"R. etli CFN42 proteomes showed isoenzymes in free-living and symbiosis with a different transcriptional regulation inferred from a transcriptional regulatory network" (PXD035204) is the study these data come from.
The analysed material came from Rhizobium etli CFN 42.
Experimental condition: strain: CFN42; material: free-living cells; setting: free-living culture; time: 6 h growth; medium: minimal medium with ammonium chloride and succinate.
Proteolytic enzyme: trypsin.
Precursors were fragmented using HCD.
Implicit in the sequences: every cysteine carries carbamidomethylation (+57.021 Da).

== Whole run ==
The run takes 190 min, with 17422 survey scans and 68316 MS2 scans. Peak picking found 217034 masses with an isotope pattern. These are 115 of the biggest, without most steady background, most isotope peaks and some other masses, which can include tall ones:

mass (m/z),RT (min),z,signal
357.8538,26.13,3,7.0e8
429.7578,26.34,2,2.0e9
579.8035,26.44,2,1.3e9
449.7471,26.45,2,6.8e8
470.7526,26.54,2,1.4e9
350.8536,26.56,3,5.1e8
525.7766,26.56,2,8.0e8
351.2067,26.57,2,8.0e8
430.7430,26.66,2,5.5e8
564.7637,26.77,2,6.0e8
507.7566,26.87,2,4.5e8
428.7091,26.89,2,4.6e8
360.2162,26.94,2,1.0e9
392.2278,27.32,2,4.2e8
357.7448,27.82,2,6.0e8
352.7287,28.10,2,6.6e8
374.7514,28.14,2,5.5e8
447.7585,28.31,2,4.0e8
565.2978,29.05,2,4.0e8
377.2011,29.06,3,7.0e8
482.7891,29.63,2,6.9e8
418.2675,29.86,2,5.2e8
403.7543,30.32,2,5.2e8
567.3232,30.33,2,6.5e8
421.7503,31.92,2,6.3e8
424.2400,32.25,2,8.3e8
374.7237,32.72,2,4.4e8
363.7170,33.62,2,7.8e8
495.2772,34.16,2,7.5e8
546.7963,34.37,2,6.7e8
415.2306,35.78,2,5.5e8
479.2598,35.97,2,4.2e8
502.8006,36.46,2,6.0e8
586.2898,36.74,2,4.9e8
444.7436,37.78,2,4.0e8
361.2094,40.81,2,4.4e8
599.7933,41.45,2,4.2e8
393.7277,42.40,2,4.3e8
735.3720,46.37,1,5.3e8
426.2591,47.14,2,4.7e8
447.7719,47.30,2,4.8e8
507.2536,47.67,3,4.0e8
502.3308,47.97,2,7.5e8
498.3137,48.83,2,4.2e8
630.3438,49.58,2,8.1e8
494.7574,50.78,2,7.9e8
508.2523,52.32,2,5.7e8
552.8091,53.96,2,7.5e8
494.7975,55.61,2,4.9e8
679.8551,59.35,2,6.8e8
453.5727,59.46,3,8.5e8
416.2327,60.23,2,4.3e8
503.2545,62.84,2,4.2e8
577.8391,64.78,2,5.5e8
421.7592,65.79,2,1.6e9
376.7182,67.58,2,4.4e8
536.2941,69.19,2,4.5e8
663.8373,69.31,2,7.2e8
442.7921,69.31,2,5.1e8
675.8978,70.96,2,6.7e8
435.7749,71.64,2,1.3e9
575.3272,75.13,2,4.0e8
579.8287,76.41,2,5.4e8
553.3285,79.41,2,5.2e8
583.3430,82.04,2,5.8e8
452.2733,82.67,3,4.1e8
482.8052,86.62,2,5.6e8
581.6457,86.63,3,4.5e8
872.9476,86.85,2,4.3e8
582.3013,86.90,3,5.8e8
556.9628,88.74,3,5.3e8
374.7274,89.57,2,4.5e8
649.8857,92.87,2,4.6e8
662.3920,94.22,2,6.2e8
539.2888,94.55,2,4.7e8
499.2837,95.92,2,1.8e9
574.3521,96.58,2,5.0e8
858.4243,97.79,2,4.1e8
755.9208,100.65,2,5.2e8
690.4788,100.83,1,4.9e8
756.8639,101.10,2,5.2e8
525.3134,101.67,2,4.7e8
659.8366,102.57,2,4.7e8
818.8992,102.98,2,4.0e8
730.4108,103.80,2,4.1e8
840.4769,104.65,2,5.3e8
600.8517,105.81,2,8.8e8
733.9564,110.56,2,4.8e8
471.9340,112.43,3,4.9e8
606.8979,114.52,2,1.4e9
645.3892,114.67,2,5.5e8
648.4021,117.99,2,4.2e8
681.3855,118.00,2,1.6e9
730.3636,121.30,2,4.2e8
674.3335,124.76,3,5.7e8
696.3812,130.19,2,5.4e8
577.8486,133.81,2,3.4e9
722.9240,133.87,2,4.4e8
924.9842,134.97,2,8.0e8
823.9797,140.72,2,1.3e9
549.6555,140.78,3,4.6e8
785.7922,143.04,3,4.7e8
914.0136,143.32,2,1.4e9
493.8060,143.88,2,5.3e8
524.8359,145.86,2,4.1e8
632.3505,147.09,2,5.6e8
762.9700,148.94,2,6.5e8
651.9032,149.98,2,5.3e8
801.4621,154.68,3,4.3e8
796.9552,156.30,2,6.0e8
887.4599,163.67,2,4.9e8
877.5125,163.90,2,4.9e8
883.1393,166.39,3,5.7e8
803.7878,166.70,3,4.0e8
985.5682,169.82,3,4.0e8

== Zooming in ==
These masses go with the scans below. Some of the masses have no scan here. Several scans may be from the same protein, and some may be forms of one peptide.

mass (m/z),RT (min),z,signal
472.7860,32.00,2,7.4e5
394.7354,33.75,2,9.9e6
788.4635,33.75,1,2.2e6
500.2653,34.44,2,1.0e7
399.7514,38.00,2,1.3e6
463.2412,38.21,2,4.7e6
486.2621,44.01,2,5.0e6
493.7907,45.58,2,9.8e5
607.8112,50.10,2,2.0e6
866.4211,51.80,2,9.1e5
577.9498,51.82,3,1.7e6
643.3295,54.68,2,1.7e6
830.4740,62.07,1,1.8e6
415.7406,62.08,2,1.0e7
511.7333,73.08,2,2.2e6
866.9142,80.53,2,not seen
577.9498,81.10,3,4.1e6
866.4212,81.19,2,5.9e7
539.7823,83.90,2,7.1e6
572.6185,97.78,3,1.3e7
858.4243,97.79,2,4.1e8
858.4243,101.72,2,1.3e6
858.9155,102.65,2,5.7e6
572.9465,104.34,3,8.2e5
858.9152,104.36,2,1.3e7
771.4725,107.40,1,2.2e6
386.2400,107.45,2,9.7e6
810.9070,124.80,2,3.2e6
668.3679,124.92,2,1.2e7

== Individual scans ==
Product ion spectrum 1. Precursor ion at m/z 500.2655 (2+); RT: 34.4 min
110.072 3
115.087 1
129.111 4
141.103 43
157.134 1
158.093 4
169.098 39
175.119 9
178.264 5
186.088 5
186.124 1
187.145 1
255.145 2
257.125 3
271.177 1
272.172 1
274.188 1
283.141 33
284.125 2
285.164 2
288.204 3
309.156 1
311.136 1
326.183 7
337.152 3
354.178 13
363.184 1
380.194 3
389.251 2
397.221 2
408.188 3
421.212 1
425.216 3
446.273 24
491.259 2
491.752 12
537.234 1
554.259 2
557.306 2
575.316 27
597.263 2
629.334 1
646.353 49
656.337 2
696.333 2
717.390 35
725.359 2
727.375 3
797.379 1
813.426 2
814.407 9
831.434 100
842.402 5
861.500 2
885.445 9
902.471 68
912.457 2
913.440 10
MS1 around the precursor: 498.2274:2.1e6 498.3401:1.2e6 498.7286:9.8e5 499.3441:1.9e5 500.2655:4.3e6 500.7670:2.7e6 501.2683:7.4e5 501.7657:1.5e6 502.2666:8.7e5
Matched peaks:
ion	m/z
y1 +R	175.119
y2 +I	288.204
y3 +T	389.251
y4 +G	446.273
y5 +E	575.316
y6 +A	646.353
y7 +A	717.390
y8 +N	831.434
y9 +A	902.471
b2 +PA	169.098
b3 +N	283.141
b4 +A	354.178
b5 +A	425.216
b6 +E	554.259
y1-NH3	158.093
y2-NH3	271.177
y5-H2O	557.306
y8-H2O	813.426
y8-NH3	814.407
y9-NH3	885.445
b4-NH3	337.152
b5-NH3	408.188
b6-NH3	537.234
a2	141.103
a3	255.145
a4	326.183
a5	397.221
parent-H2O++	491.259
parent-NH3++	491.752
int AN	186.088
int ANA	257.125
Possible identities: {"PANAAEGTIR": "99%"}
From: Nucleoside diphosphate kinase (ndk, Q2KA61)

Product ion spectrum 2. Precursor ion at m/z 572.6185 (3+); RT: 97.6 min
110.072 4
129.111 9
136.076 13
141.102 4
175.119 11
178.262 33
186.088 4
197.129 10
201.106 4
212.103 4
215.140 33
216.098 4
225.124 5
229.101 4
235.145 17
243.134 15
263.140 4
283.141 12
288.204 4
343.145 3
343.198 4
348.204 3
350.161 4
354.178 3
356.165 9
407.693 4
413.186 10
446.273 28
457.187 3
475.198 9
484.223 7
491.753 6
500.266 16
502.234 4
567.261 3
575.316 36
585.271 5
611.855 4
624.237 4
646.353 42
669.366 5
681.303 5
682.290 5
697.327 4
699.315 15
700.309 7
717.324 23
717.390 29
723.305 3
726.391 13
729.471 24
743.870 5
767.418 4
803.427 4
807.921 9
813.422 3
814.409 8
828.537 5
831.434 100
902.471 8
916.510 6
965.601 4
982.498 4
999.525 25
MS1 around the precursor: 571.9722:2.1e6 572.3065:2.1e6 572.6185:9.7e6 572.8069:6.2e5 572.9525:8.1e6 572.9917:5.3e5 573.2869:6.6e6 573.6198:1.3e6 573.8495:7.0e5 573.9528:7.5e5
Against scan 1, the neutral mass is about 716.32 Da heavier. The peaks in common include that scan's y1, y2, y4, y5, y6, y7, y8 and y9.
Matched peaks:
ion	m/z
y1 +R	175.119
y2 +I	288.204
y4 +GT	446.273
y5 +E	575.316
y6 +A	646.353
y7 +A	717.390
y8 +N	831.434
y9 +A	902.471
y10 +P	999.525
y10++	500.266
b2 +EI	243.134
b5 +MGA	502.234
b7 +TN	717.324
y8-H2O	813.422
y8-NH3	814.409
y10-NH3	982.498
y10-NH3++	491.753
b2-H2O	225.124
b3-H2O	356.165
b4-H2O	413.186
b5-H2O	484.223
b6-H2O	585.271
b7-H2O	699.315
a2	215.140
int AN	186.088
int NP	212.103
int TN	216.098
int NPA	283.141
int PANA	354.178
Possible identities: {"EIMGATNPANAAEGTIR": "99%"}
From: Nucleoside diphosphate kinase (ndk, Q2KA61)

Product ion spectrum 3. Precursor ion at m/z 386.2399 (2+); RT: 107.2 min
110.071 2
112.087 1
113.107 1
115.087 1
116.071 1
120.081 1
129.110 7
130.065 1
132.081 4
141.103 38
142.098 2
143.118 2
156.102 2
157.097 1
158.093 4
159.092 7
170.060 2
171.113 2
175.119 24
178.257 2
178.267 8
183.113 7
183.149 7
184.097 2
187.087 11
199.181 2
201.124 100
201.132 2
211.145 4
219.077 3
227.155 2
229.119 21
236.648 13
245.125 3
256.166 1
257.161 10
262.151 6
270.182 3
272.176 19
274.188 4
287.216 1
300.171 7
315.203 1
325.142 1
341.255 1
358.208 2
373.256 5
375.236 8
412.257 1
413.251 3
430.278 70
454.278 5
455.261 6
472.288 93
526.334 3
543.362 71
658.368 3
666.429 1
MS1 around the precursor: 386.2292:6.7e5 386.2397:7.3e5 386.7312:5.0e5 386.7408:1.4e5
Matched peaks:
ion	m/z
y1 +R	175.119
y2 +V	274.188
y3 +V	373.256
y4 +G	430.278
y5 +L	543.362
b2 +DL	229.119
y1-NH3	158.093
y2-NH3	257.161
y4-NH3	413.251
y5-NH3	526.334
a2	201.124
int LG-CO	143.118
int GV	157.097
int LG	171.113
int GVV	256.166
int LGV	270.182
imm. R-NH3	112.087
Possible identities: {"DLLGVVR": "98%"}
From: Plasmid partitioning protein RepAa1 (repAa1, Q2K2R4)

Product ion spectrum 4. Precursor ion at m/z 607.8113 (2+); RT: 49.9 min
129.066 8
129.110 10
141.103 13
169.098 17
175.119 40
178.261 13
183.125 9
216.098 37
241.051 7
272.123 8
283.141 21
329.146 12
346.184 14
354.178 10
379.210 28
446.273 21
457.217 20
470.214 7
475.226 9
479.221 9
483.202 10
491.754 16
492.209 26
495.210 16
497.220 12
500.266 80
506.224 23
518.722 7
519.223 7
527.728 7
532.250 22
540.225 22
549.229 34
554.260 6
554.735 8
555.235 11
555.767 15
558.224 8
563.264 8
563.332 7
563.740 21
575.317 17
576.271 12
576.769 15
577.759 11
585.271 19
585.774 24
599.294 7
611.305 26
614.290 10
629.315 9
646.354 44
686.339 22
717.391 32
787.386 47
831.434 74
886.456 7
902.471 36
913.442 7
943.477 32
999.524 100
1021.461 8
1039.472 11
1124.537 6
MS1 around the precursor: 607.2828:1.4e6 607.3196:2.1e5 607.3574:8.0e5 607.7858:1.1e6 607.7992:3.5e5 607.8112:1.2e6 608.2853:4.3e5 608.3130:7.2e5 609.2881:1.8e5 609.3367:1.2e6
Relative to scan 1, this peptide measures about 215.09 Da heavier. Recurring here: that scan's y1, y4, y5, y6, y7, y8 and y9.
Matched peaks:
ion	m/z
y1 +R	175.119
y4 +GTI	446.273
y5 +E	575.317
y6 +A	646.354
y7 +A	717.391
y8 +N	831.434
y9 +A	902.471
y10 +P	999.524
y10++	500.266
b2 +TN	216.098
y10-NH3++	491.754
parent-NH3++	599.294
int PA-CO	141.103
int PA	169.098
int AAE	272.123
int NPA	283.141
int AAEG	329.146
int PANA	354.178
int PANAAE	554.260
Possible identities: {"TNPANAAEGTIR": "99%"}
From: Nucleoside diphosphate kinase (ndk, Q2KA61)

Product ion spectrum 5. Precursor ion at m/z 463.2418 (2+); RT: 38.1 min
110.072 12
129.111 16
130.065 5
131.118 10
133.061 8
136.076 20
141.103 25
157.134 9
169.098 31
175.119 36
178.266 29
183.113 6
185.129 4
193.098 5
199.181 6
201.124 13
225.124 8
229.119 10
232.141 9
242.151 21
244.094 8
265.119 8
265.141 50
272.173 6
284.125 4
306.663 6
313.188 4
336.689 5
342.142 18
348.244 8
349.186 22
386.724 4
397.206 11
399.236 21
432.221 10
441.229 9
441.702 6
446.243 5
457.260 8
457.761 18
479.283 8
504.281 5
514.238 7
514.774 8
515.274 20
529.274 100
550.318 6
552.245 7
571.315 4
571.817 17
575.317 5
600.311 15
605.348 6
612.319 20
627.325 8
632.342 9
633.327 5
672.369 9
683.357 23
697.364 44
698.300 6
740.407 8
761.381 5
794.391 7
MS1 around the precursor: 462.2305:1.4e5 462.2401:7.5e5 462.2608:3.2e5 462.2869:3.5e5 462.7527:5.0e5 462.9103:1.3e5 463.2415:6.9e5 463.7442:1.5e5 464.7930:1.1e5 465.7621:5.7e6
Matched peaks:
ion	m/z
y1 +R	175.119
y2 +G	232.141
y4 +AE	432.221
y5 +P	529.274
y5++	265.141
y6 +A	600.311
y7 +P	697.364
y7++	349.186
b2 +LD	229.119
b4 +PA	397.206
a2	201.124
int DPA	284.125
Possible identities: {"LDPAPAEGR": "99%"}
From: Cytochrome-c-type synthesis protein (cycK, Q2KAP0)

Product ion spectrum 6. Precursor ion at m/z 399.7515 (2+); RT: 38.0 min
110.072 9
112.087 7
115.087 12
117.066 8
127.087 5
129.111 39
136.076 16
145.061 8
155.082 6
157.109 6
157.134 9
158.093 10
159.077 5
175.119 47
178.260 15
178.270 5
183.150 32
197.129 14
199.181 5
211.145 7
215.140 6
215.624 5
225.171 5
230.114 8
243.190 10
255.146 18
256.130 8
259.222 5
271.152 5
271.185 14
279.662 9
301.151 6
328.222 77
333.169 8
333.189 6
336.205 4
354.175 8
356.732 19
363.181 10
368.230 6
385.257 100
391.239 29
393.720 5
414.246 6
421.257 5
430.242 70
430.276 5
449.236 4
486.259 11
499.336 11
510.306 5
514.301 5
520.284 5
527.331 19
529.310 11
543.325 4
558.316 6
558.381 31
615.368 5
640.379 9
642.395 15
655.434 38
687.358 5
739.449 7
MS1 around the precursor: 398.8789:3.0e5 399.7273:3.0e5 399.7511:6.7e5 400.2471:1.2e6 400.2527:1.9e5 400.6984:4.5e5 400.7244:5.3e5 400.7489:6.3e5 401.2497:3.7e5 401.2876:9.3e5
Matched peaks:
ion	m/z
y1 +R	175.119
y3 +LP	385.257
y5 +SG	529.310
y6 +L	642.395
b4	414.246
b5 +L	527.331
y1-H2O	157.109
y1-NH3	158.093
y2-NH3	255.146
y3-NH3	368.230
b5-NH3	510.306
a5	499.336
parent-NH3++	391.239
imm. R-NH3	112.087
Possible identities: {"RLSGLPR": "99%"}
From: Cytochrome-c-type synthesis protein (cycK, Q2KAP0)

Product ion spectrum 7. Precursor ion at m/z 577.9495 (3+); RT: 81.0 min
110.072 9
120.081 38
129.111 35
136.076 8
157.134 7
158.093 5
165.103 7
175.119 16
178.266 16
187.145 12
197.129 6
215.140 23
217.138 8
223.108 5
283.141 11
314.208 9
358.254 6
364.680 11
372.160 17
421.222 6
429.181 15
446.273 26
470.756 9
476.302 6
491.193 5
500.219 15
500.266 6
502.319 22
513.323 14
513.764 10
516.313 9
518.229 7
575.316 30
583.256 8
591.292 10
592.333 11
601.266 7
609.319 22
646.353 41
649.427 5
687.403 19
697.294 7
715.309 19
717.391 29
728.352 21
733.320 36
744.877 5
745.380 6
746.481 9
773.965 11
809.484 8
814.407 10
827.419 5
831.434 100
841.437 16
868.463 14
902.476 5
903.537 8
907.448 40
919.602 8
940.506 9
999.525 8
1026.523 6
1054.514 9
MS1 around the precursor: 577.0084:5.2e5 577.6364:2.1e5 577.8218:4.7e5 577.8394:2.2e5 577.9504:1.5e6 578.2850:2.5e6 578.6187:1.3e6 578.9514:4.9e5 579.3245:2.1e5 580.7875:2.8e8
Compared with scan 2, the neutral mass is about 15.99 Da heavier. Recurring here: scan 2's y4, y5, y6, y7, y8, y9, y10 and y10++. Shifted by that mass: scan 2's b5 to 518.229, b7 to 733.320.
Matched peaks:
ion	m/z
y1 +R	175.119
y4 +GTI	446.273
y5 +E	575.316
y6 +A	646.353
y7 +A	717.391
y8 +N	831.434
y9 +A	902.476
y10 +P	999.525
y10++	500.266
b5	518.229
b7 +TN	733.320
y1-NH3	158.093
y8-NH3	814.407
b3-H2O	372.160
b4-H2O	429.181
b5-H2O	500.219
b6-H2O	601.266
b7-H2O	715.309
a2	215.140
int NPA	283.141
Possible identities: {"EIM[Oxidation]GATNPANAAEGTIR": "99%"}
From: Nucleoside diphosphate kinase (ndk, Q2KA61)

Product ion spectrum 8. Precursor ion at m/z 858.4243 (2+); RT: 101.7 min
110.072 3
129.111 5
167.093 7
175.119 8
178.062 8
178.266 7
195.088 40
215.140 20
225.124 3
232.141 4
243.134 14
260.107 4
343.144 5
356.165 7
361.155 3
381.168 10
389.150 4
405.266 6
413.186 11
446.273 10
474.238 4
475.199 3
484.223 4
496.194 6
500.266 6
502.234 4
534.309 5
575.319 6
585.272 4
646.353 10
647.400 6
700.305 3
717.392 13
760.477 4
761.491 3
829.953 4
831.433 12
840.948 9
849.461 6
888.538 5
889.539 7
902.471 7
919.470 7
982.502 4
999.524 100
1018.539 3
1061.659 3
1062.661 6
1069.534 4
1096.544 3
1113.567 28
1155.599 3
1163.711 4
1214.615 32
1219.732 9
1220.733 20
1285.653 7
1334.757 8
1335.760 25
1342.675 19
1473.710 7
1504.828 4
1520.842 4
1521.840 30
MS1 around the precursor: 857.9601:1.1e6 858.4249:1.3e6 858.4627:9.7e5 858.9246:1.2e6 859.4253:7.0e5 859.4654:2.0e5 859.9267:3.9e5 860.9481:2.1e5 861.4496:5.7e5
Same neutral mass as scan 2, in a different charge state, but 4 min later. Recurring here: scan 2's y4, y5, y6, y7, y8, y9, y10 and y10++.
Matched peaks:
ion	m/z
y1 +R	175.119
y4 +GTI	446.273
y5 +E	575.319
y6 +A	646.353
y7 +A	717.392
y8 +N	831.433
y9 +A	902.471
y10 +P	999.524
y10++	500.266
y11 +N	1113.567
y12 +T	1214.615
y13 +A	1285.653
y14 +G	1342.675
y15 +M	1473.710
b2 +EI	243.134
b5 +MGA	502.234
y10-NH3	982.502
y11-NH3	1096.544
b2-H2O	225.124
b3-H2O	356.165
b4-H2O	413.186
b5-H2O	484.223
b6-H2O	585.272
b7-NH3	700.305
a2	215.140
a5	474.238
int MGA	260.107
int MGAT	361.155
Possible identities: {"EIMGATNPANAAEGTIR": "99%"}
From: Nucleoside diphosphate kinase (ndk, Q2KA61)

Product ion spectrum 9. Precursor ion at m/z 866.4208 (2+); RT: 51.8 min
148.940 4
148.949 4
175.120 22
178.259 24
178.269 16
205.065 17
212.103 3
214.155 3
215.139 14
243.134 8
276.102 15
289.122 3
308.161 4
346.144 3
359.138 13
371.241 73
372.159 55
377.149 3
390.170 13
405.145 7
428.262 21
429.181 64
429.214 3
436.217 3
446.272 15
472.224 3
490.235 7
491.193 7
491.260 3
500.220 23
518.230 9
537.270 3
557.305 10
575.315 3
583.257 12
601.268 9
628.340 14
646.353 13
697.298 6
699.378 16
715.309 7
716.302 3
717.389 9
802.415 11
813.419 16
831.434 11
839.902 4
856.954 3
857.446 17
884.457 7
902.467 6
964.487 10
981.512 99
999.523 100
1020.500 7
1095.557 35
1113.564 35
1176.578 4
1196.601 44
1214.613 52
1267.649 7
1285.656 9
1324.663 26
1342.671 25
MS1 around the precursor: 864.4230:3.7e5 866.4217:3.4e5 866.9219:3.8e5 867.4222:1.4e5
The same neutral mass as scan 7, in a different charge state, but 29 min earlier. Recurring here: scan 7's y1, y4, y5, y6, y7, y8, y9 and y10.
Matched peaks:
ion	m/z
y1 +R	175.120
y4 +GTI	446.272
y5 +E	575.315
y6 +A	646.353
y7 +A	717.389
y8 +N	831.434
y9 +A	902.467
y10 +P	999.523
y11 +N	1113.564
y12 +T	1214.613
y13 +A	1285.656
y14 +G	1342.671
b2 +EI	243.134
b3 +M[Oxidation]	390.170
b5 +GA	518.230
y3-H2O	371.241
y4-H2O	428.262
y5-H2O	557.305
y6-H2O	628.340
y7-H2O	699.378
y8-H2O	813.419
y9-H2O	884.457
y10-H2O	981.512
y10-H2O++	491.260
y11-H2O	1095.557
y12-H2O	1196.601
y13-H2O	1267.649
y14-H2O	1324.663
b3-H2O	372.159
b4-H2O	429.181
b5-H2O	500.220
b6-H2O	601.268
b7-H2O	715.309
a2	215.139
a5	490.235
int M[Oxidation]G	205.065
int NP	212.103
int M[Oxidation]GA	276.102
int M[Oxidation]GAT	377.149
Possible identities: {"EIM[Oxidation]GATNPANAAEGTIR": "99%"}
From: Nucleoside diphosphate kinase (ndk, Q2KA61)

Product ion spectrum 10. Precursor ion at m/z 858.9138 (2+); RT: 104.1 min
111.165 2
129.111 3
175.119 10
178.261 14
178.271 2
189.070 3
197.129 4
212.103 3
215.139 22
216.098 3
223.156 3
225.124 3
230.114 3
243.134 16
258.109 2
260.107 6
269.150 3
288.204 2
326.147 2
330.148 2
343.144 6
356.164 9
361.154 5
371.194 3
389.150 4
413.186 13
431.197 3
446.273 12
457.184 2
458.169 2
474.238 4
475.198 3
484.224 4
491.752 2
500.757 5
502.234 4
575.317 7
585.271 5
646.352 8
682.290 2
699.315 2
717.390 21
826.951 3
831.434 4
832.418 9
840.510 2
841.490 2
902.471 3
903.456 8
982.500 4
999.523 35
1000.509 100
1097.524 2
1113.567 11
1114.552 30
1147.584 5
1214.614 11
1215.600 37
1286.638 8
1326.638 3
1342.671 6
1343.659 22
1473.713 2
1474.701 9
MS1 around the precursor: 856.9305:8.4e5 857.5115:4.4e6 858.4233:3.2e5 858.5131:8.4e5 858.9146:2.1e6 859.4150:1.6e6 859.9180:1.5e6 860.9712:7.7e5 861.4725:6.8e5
Relative to scan 8, the neutral mass is about 0.98 Da heavier. Recurring here: scan 8's b2, b5, y1, y4, y5, y6 and y7. Shifted by that mass, divided by the ion's charge: that scan's y8 to 832.418, y9 to 903.456, y10 to 1000.509, y10++ to 500.757, y11 to 1114.552.
Matched peaks:
ion	m/z
y1 +R	175.119
y2 +I	288.204
y4 +GT	446.273
y5 +E	575.317
y6 +A	646.352
y7 +A	717.390
y8 +N[Deamidated]	832.418
y9 +A	903.456
y10 +P	1000.509
y10++	500.757
y11 +N	1114.552
y12 +T	1215.600
y13 +A	1286.638
y14 +G	1343.659
y15 +M	1474.701
b2 +EI	243.134
b4 +MG	431.197
b5 +A	502.234
y10-H2O	982.500
y10-H2O++	491.752
y11-NH3	1097.524
y14-NH3	1326.638
b2-H2O	225.124
b3-H2O	356.164
b4-H2O	413.186
b5-H2O	484.224
b6-H2O	585.271
b7-H2O	699.315
a2	215.139
a5	474.238
int MG	189.070
int NP	212.103
int TN	216.098
int GAT	230.114
int AN[Deamidated]A	258.109
int MGA	260.107
int MGAT	361.154
Possible identities: {"EIMGATNPAN[Deamidated]AAEGTIR": "98%"}
From: Nucleoside diphosphate kinase (ndk, Q2KA61)

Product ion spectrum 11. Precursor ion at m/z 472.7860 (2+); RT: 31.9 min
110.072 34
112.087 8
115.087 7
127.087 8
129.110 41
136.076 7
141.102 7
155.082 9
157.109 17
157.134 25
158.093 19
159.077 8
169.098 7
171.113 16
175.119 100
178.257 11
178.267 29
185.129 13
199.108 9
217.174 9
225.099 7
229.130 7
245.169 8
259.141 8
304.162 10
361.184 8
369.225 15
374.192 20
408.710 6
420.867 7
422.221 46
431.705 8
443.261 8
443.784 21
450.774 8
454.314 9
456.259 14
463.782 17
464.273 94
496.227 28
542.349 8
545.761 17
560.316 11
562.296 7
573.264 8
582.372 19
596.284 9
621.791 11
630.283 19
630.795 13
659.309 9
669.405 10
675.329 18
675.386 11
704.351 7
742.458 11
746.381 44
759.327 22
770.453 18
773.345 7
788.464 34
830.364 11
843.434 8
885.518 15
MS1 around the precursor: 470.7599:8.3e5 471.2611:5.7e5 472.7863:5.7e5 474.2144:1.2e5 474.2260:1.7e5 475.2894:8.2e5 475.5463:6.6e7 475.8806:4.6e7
Matched peaks:
ion	m/z
y1 +R	175.119
y5	562.296
y6 +L	675.386
y7 +L	788.464
b4	454.314
b5 +Q	582.372
b6 +S	669.405
b7 +T	770.453
y1-H2O	157.109
y1-NH3	158.093
y2-NH3	259.141
a7	742.458
parent-H2O++	463.782
parent-NH3++	464.273
imm. R-NH3	112.087
Possible identities: {"RLLAQSTR": "99%"}
From: Plasmid partitioning protein RepAa1 (repAa1, Q2K2R4)

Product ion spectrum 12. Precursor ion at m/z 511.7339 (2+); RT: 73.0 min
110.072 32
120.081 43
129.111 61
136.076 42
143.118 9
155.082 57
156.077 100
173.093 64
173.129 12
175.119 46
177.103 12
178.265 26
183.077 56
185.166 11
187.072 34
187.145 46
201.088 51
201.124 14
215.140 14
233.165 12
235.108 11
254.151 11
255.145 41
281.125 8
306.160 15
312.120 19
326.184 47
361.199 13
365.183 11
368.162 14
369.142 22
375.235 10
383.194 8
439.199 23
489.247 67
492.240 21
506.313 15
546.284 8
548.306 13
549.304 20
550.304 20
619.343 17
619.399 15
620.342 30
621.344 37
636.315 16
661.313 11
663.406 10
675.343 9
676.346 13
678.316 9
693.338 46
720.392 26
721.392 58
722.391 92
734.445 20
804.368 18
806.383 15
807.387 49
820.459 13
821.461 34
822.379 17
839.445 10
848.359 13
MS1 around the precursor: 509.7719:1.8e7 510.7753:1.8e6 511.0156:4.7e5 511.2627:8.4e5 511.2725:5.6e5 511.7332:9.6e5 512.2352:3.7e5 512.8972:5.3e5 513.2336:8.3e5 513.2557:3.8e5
Matched peaks:
ion	m/z
y1 +H	156.077
y2 +V	255.145
y3 +A	326.184
y4 +Y	489.247
y5 +F	636.315
y6 +G	693.338
y7 +E	822.379
b2 +EA	201.088
y7-H2O	804.368
b2-H2O	183.077
b3-H2O	312.120
b4-H2O	369.142
a2	173.093
int GFY	368.162
int GFYA	439.199
imm. H	110.072
imm. F	120.081
imm. Y	136.076
Possible identities: {"EAEGFYAVH": "99%"}
From: Nucleoside diphosphate kinase (ndk, Q2KA61)

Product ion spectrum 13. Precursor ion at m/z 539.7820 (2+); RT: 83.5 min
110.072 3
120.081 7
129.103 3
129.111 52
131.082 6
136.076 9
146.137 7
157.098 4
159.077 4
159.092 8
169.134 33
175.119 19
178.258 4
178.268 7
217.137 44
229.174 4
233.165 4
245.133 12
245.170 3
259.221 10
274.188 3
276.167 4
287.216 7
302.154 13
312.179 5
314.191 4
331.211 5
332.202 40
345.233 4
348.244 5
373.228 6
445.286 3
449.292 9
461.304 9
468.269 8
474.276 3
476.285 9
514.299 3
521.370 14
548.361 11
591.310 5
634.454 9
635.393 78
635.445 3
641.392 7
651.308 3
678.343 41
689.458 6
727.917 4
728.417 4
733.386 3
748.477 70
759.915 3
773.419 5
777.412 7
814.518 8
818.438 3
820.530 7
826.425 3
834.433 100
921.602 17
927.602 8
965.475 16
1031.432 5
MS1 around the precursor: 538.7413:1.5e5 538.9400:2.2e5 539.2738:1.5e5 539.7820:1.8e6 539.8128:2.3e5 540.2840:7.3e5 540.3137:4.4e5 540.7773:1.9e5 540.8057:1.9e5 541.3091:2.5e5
Matched peaks:
ion	m/z
y1 +R	175.119
y4 +STL	476.285
y5 +D	591.310
y6 +S	678.343
y7 +V	777.412
y8 +G	834.433
y9 +M	965.475
b2 +LM	245.133
b3 +G	302.154
a2	217.137
Possible identities: {"LMGVSDSTLR": "99%"}
From: Plasmid partitioning protein RepAa1 (repAa1, Q2K2R4)

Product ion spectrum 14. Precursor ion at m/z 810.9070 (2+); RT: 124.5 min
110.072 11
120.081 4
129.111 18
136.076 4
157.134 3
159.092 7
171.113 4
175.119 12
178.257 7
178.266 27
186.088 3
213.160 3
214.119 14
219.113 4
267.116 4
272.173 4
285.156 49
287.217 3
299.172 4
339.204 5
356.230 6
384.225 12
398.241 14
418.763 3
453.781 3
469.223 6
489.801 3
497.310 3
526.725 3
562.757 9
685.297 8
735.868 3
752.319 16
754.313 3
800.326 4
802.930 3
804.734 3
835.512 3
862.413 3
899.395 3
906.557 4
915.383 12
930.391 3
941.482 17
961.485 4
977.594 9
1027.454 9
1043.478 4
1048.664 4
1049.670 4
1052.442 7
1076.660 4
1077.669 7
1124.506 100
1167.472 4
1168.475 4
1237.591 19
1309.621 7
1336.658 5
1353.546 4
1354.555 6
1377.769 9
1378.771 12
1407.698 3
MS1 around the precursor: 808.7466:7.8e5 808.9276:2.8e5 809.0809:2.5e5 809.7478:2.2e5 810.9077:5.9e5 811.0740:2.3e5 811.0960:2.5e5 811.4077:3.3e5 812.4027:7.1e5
Matched peaks:
ion	m/z
y1 +R	175.119
y3 +MY	469.223
y5 +TD	685.297
y6 +D	800.326
y7 +V	899.395
y9 +GA	1027.454
y10 +P	1124.506
y10++	562.757
y11 +L	1237.591
y12 +V	1336.658
y13 +A	1407.698
b2 +VN	214.119
b3 +A	285.156
b4 +V	384.225
b5 +L	497.310
a4	356.230
int AV	171.113
int NA	186.088
int VL	213.160
int LPGA	339.204
int NAVL	398.241
imm. Y	136.076
Possible identities: {"VNAVLPGAVDTDMYR": "99%"}
From: Probable oxidoreductase protein (RHE_CH00343, Q2KDC1)

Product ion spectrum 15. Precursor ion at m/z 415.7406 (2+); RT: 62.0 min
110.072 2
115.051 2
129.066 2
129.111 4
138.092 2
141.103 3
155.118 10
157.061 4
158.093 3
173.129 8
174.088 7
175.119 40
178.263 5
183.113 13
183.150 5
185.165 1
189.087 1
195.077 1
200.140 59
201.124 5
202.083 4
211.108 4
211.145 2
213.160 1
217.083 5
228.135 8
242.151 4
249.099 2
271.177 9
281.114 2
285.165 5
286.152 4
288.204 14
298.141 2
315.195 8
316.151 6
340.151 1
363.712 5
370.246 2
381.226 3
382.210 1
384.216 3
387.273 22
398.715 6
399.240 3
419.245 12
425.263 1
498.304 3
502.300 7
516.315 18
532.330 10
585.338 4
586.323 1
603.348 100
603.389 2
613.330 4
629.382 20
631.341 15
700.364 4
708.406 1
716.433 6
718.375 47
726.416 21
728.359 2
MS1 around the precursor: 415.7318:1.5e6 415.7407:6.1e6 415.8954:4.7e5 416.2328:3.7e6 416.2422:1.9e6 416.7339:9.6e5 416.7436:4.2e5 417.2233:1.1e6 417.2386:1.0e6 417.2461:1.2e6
Matched peaks:
ion	m/z
y1 +R	175.119
y2 +I	288.204
y3 +V	387.273
y4 +E	516.315
y5 +S	603.348
y6 +L	716.433
b2 +NL	228.135
y1-NH3	158.093
y2-NH3	271.177
y3-NH3	370.246
y4-H2O	498.304
y5-H2O	585.338
y5-NH3	586.323
b2-NH3	211.108
b3-NH3	298.141
a2	200.140
int LS-CO	173.129
int LS-H2O	183.113
int VI-CO	185.165
int SE-CO	189.087
int LS	201.124
int VI	213.160
int SE	217.083
int SEV	316.151
Possible identities: {"NLSEVIR": "99%"}
From: Plasmid partitioning protein RepAa1 (repAa1, Q2K2R4)

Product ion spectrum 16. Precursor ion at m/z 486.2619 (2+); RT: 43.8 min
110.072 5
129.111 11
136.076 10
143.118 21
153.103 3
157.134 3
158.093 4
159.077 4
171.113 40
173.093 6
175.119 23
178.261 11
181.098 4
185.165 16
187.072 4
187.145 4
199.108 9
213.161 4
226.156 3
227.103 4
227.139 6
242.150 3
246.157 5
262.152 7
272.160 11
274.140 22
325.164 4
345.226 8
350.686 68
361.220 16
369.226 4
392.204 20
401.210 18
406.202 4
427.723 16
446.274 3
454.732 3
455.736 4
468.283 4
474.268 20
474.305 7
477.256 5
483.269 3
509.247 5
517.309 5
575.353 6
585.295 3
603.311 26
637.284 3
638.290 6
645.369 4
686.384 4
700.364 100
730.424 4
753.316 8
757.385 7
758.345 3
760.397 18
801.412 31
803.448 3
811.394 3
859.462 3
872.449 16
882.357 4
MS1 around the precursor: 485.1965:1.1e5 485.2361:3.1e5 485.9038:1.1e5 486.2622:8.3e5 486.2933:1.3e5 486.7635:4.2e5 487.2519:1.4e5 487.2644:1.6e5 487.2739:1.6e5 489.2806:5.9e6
Matched peaks:
ion	m/z
y1 +R	175.119
y2 +A	246.157
y3 +V	345.226
y4 +E	474.268
y5 +E	603.311
y6 +P	700.364
y6++	350.686
y7 +T	801.412
y7++	401.210
y8 +A	872.449
b2 +VA	171.113
b3 +T	272.160
y1-NH3	158.093
y5-H2O	585.295
y7-H2O++	392.204
y8-H2O++	427.723
b2-H2O	153.103
a2	143.118
parent-H2O++	477.256
int AT	173.093
int TP-H2O	181.098
int TP	199.108
int PE	227.103
Possible identities: {"VATPEEVAR": "99%"}
From: Probable oxidoreductase protein (RHE_CH00343, Q2KDC1)

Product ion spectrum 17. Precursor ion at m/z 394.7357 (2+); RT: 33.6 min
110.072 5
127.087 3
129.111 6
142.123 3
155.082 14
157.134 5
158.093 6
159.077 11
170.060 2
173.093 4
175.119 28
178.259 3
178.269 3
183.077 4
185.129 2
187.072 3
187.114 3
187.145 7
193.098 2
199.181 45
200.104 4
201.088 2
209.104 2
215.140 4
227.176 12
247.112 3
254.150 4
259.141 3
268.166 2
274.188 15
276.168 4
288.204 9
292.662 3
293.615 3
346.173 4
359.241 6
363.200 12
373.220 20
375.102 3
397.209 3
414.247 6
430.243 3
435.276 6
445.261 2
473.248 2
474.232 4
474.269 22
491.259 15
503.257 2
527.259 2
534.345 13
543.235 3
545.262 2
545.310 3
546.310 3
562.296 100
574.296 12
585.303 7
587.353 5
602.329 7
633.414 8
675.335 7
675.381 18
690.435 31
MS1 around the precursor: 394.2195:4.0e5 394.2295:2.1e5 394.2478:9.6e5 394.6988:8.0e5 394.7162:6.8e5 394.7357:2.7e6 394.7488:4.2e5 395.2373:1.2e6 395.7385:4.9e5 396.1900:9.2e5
Against scan 11, the neutral mass is about 156.10 Da lighter. Shared peaks include scan 11's y1, y5 and y6.
Matched peaks:
ion	m/z
y1 +R	175.119
y2 +T	276.168
y3 +S	363.200
y4 +Q	491.259
y5 +A	562.296
y6 +L	675.381
b2 +LL	227.176
y1-NH3	158.093
y2-NH3	259.141
y3-NH3	346.173
y4-H2O	473.248
y4-NH3	474.232
a2	199.181
int LA-CO	157.134
int LA	185.129
int AQ	200.104
Possible identities: {"LLAQSTR": "99%"}
From: Plasmid partitioning protein RepAa1 (repAa1, Q2K2R4)

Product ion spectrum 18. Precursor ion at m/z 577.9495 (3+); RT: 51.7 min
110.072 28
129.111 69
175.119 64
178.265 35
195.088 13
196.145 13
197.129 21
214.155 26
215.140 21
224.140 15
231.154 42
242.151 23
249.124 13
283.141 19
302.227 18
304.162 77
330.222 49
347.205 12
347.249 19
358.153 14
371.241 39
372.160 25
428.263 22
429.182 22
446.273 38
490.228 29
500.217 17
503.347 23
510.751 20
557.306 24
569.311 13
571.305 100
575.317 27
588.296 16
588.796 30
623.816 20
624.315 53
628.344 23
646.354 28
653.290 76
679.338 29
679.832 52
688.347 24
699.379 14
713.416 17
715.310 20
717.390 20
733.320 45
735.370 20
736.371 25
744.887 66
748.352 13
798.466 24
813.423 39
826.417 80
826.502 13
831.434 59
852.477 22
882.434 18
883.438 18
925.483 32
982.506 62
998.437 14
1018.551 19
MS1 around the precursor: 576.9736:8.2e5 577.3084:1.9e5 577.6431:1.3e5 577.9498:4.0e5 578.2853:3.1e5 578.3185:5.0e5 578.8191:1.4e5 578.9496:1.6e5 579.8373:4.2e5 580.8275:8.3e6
The same precursor as scan 7, but 29 min earlier. Shared peaks include that scan's b7, y1, y4, y5, y6, y7 and y8.
Matched peaks:
ion	m/z
y1 +R	175.119
y4 +GTI	446.273
y5 +E	575.317
y6 +A	646.354
y7 +A	717.390
y8 +N	831.434
b7	733.320
y3-H2O	371.241
y4-H2O	428.263
y5-H2O	557.306
y6-H2O	628.344
y7-H2O	699.379
y8-H2O	813.423
y10-NH3	982.506
b3-H2O	372.160
b4-H2O	429.182
b5-H2O	500.217
b7-H2O	715.310
b10-NH3	998.437
a2	215.140
int NPA	283.141
Possible identities: {"EIM[Oxidation]GATNPANAAEGTIR": "90%"}
From: Nucleoside diphosphate kinase (ndk, Q2KA61)

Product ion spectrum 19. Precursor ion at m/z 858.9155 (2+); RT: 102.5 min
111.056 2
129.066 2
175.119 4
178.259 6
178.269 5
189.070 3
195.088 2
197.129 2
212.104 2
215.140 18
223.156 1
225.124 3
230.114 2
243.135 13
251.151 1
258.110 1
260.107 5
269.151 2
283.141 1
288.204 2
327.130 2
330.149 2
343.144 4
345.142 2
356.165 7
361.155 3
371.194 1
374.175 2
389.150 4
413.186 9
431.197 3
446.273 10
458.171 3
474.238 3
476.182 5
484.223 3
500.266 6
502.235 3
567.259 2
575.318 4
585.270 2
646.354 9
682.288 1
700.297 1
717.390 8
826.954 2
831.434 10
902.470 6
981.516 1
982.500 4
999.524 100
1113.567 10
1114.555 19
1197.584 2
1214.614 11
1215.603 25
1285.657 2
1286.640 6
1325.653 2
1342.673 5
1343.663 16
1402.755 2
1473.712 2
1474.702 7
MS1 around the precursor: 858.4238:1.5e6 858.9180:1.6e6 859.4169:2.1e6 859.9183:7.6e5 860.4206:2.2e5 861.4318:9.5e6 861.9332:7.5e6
The same precursor as scan 10, but 2 min earlier. A modification may sit on another residue here, which would move the fragments between the two sites. Shared peaks include scan 10's y5, y6, y7, y11, y12, y13, y14 and y15.
Matched peaks:
ion	m/z
y1 +R	175.119
y2 +I	288.204
y4 +GT	446.273
y5 +E	575.318
y6 +A	646.354
y7 +A	717.390
y8 +N	831.434
y9 +A	902.470
y10 +P	999.524
y10++	500.266
y11 +N[Deamidated]	1114.555
y12 +T	1215.603
y13 +A	1286.640
y14 +G	1343.663
y15 +M	1474.702
b2 +EI	243.135
b3 +M	374.175
b4 +G	431.197
b5 +A	502.235
y10-H2O	981.516
y10-NH3	982.500
y12-H2O	1197.584
y14-H2O	1325.653
b2-H2O	225.124
b3-H2O	356.165
b4-H2O	413.186
b5-H2O	484.223
b6-H2O	585.270
b7-H2O	700.297
a2	215.140
a5	474.238
int GA	129.066
int MG	189.070
int GAT-H2O	212.104
int GAT	230.114
int AEG	258.110
int MGA	260.107
int PAN	283.141
int GATN[Deamidated]	345.142
int MGAT	361.155
Possible identities: {"EIMGATN[Deamidated]PANAAEGTIR": "99%"}
From: Nucleoside diphosphate kinase (ndk, Q2KA61)

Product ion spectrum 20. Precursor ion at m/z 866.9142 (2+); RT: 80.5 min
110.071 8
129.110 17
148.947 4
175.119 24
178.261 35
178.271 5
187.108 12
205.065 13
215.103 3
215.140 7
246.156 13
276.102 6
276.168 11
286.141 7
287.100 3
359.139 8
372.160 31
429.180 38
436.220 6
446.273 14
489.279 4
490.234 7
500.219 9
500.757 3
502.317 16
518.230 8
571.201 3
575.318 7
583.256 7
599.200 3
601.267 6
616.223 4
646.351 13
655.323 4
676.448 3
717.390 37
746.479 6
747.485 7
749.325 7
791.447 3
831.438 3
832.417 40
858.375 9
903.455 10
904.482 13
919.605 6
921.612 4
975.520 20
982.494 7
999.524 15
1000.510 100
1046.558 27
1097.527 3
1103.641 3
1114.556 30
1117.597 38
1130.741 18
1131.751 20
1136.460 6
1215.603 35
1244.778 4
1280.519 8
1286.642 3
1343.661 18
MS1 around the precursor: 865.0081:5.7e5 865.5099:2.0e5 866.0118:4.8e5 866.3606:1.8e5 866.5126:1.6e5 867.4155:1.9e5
Against scan 9, this peptide measures about 0.99 Da heavier. The peaks in common include that scan's b5, y1, y4, y5, y6 and y7. Moved by the same mass: scan 9's y8 to 832.417, y9 to 903.455, y10 to 1000.510, y11 to 1114.556, y12 to 1215.603.
Matched peaks:
ion	m/z
y1 +R	175.119
y4 +GTI	446.273
y5 +E	575.318
y6 +A	646.351
y7 +A	717.390
y8 +N[Deamidated]	832.417
y9 +A	903.455
y10 +P	1000.510
y10++	500.757
y11 +N	1114.556
y12 +T	1215.603
y13 +A	1286.642
y14 +G	1343.661
b5	518.230
y10-H2O	982.494
y11-NH3	1097.527
b3-H2O	372.160
b4-H2O	429.180
b5-H2O	500.219
b6-H2O	601.267
a2	215.140
a5	490.234
int M[Oxidation]G	205.065
int M[Oxidation]GA	276.102
Possible identities: {"EIM[Oxidation]GATNPAN[Deamidated]AAEGTIR": "98%"}
From: Nucleoside diphosphate kinase (ndk, Q2KA61)

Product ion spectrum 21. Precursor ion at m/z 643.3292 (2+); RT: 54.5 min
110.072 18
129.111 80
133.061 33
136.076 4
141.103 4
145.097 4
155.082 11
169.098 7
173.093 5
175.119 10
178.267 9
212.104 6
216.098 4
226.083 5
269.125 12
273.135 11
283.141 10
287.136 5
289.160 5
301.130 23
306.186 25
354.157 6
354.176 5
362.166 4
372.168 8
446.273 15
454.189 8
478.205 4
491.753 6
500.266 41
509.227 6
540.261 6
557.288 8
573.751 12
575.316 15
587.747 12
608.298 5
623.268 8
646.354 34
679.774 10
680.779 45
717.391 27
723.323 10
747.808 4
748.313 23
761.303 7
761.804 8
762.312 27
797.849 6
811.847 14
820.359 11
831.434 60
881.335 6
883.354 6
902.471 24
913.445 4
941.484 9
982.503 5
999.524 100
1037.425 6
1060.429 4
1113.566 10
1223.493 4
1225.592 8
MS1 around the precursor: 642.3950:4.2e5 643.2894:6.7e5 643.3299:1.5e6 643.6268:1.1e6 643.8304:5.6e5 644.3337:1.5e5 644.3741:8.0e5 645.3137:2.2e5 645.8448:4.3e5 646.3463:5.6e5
Compared with scan 4, this peptide measures about 71.04 Da heavier. Recurring here: that scan's y4, y5, y6, y7, y8, y9, y10 and y10++. Shifted by that mass: that scan's b2 to 287.136 (b3 here).
Matched peaks:
ion	m/z
y1 +R	175.119
y4 +GTI	446.273
y5 +E	575.316
y6 +A	646.354
y7 +A	717.391
y8 +N	831.434
y9 +A	902.471
y10 +P	999.524
y10++	500.266
y11 +N	1113.566
y11++	557.288
b2 +AT	173.093
b3 +N	287.136
y10-NH3	982.503
y10-NH3++	491.753
b2-H2O	155.082
b3-H2O	269.125
a2	145.097
int PA-CO	141.103
int PA	169.098
int NP	212.104
int TN	216.098
int NPA	283.141
int PANA	354.176
Possible identities: {"ATNPANAAEGTIR": "99%"}
From: Nucleoside diphosphate kinase (ndk, Q2KA61)

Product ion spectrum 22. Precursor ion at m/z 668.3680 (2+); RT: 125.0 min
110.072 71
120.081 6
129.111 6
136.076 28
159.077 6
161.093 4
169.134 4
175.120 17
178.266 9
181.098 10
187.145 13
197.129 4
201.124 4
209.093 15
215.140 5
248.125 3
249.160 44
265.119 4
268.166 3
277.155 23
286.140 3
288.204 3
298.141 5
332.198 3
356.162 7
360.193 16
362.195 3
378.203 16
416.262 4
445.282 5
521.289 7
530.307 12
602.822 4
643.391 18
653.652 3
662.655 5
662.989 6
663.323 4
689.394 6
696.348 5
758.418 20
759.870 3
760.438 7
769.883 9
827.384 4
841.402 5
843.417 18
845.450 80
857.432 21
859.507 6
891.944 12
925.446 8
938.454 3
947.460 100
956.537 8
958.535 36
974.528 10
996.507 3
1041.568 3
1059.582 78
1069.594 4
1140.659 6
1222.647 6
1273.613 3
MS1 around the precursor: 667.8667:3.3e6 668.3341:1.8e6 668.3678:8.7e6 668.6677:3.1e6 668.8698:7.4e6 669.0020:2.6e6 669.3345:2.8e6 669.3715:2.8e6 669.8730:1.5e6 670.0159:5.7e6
Matched peaks:
ion	m/z
y1 +R	175.120
y2 +I	288.204
y3 +Q	416.262
y4 +N	530.307
y5 +I	643.391
y6 +D	758.418
y7 +S	845.450
y8 +L	958.535
y9 +T	1059.582
y10 +Y	1222.647
b2 +LY	277.155
b3 +T	378.203
y9-H2O	1041.568
y9-H2O++	521.289
y10-H2O++	602.822
b3-H2O	360.193
a2	249.160
int TL-CO	187.145
int TL-H2O	197.129
int LS	201.124
int TL	215.140
int YT	265.119
imm. Y	136.076
Possible identities: {"LYTLSDINQIR": "99%"}
From: Plasmid partitioning protein RepAa1 (repAa1, Q2K2R4)

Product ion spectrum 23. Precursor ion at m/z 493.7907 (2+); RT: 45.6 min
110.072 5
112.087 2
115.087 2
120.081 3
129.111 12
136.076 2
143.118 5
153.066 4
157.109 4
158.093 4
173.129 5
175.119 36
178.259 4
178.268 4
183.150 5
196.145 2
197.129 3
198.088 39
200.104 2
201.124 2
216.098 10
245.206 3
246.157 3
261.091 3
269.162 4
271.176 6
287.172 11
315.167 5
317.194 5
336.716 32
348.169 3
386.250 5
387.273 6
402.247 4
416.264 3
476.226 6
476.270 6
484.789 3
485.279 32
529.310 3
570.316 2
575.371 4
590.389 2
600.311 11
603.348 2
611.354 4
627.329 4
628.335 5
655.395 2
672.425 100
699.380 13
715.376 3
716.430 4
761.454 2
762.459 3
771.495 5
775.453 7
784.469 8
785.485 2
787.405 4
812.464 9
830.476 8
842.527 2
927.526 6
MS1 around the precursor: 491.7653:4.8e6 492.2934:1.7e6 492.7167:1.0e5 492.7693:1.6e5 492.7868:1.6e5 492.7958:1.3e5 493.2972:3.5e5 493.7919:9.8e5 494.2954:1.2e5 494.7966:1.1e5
Matched peaks: no assignments
Possible identities: no confident match

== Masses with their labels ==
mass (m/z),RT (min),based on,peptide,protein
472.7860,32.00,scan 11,RLLAQSTR,repAa1
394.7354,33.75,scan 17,LLAQSTR,repAa1
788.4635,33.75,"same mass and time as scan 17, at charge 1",LLAQSTR,repAa1
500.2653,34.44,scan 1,PANAAEGTIR,ndk
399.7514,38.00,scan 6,RLSGLPR,cycK
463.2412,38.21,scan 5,LDPAPAEGR,cycK
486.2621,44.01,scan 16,VATPEEVAR,Probable oxidoreductase protein (Q2KDC1)
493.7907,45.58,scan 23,unknown,-
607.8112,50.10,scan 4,TNPANAAEGTIR,ndk
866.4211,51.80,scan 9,EIM[Oxidation]GATNPANAAEGTIR,ndk
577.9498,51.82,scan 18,EIM[Oxidation]GATNPANAAEGTIR,ndk
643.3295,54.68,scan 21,ATNPANAAEGTIR,ndk
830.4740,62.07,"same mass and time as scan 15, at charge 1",NLSEVIR,repAa1
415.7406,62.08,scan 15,NLSEVIR,repAa1
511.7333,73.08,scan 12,EAEGFYAVH,ndk
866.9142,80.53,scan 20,EIM[Oxidation]GATNPAN[Deamidated]AAEGTIR,ndk
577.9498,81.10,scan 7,EIM[Oxidation]GATNPANAAEGTIR,ndk
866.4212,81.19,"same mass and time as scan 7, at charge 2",EIM[Oxidation]GATNPANAAEGTIR,ndk
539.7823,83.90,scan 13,LMGVSDSTLR,repAa1
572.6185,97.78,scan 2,EIMGATNPANAAEGTIR,ndk
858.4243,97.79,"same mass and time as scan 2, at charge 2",EIMGATNPANAAEGTIR,ndk
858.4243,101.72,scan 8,EIMGATNPANAAEGTIR,ndk
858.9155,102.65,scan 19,EIMGATN[Deamidated]PANAAEGTIR,ndk
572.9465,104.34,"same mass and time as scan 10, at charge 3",EIMGATNPAN[Deamidated]AAEGTIR,ndk
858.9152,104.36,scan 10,EIMGATNPAN[Deamidated]AAEGTIR,ndk
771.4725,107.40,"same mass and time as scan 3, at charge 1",DLLGVVR,repAa1
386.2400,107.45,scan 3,DLLGVVR,repAa1
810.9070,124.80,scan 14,VNAVLPGAVDTDMYR,Probable oxidoreductase protein (Q2KDC1)
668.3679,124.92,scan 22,LYTLSDINQIR,repAa1

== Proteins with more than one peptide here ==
- Scans 1, 2, 4, 7, 8, 9, 10, 12, 18, 19, 20 and 21: 5 peptides of Nucleoside diphosphate kinase (ndk, Q2KA61). These scans cover residues 46-54 and 88-104 of its 140 residues.
- Scans 3, 11, 13, 15, 17 and 22: 6 peptides of Plasmid partitioning protein RepAa1 (repAa1, Q2K2R4). These scans cover residues 57-66, 86-104, 194-200 and 300-306 of its 405 residues.
- Scans 5 and 6: 2 peptides of Cytochrome-c-type synthesis protein (cycK, Q2KAP0). These scans cover residues 150-158 and 485-491 of its 664 residues.
- Scans 14 and 16: 2 peptides of Probable oxidoreductase protein (RHE_CH00343, Q2KDC1). These scans cover residues 182-196 and 217-225 of its 254 residues.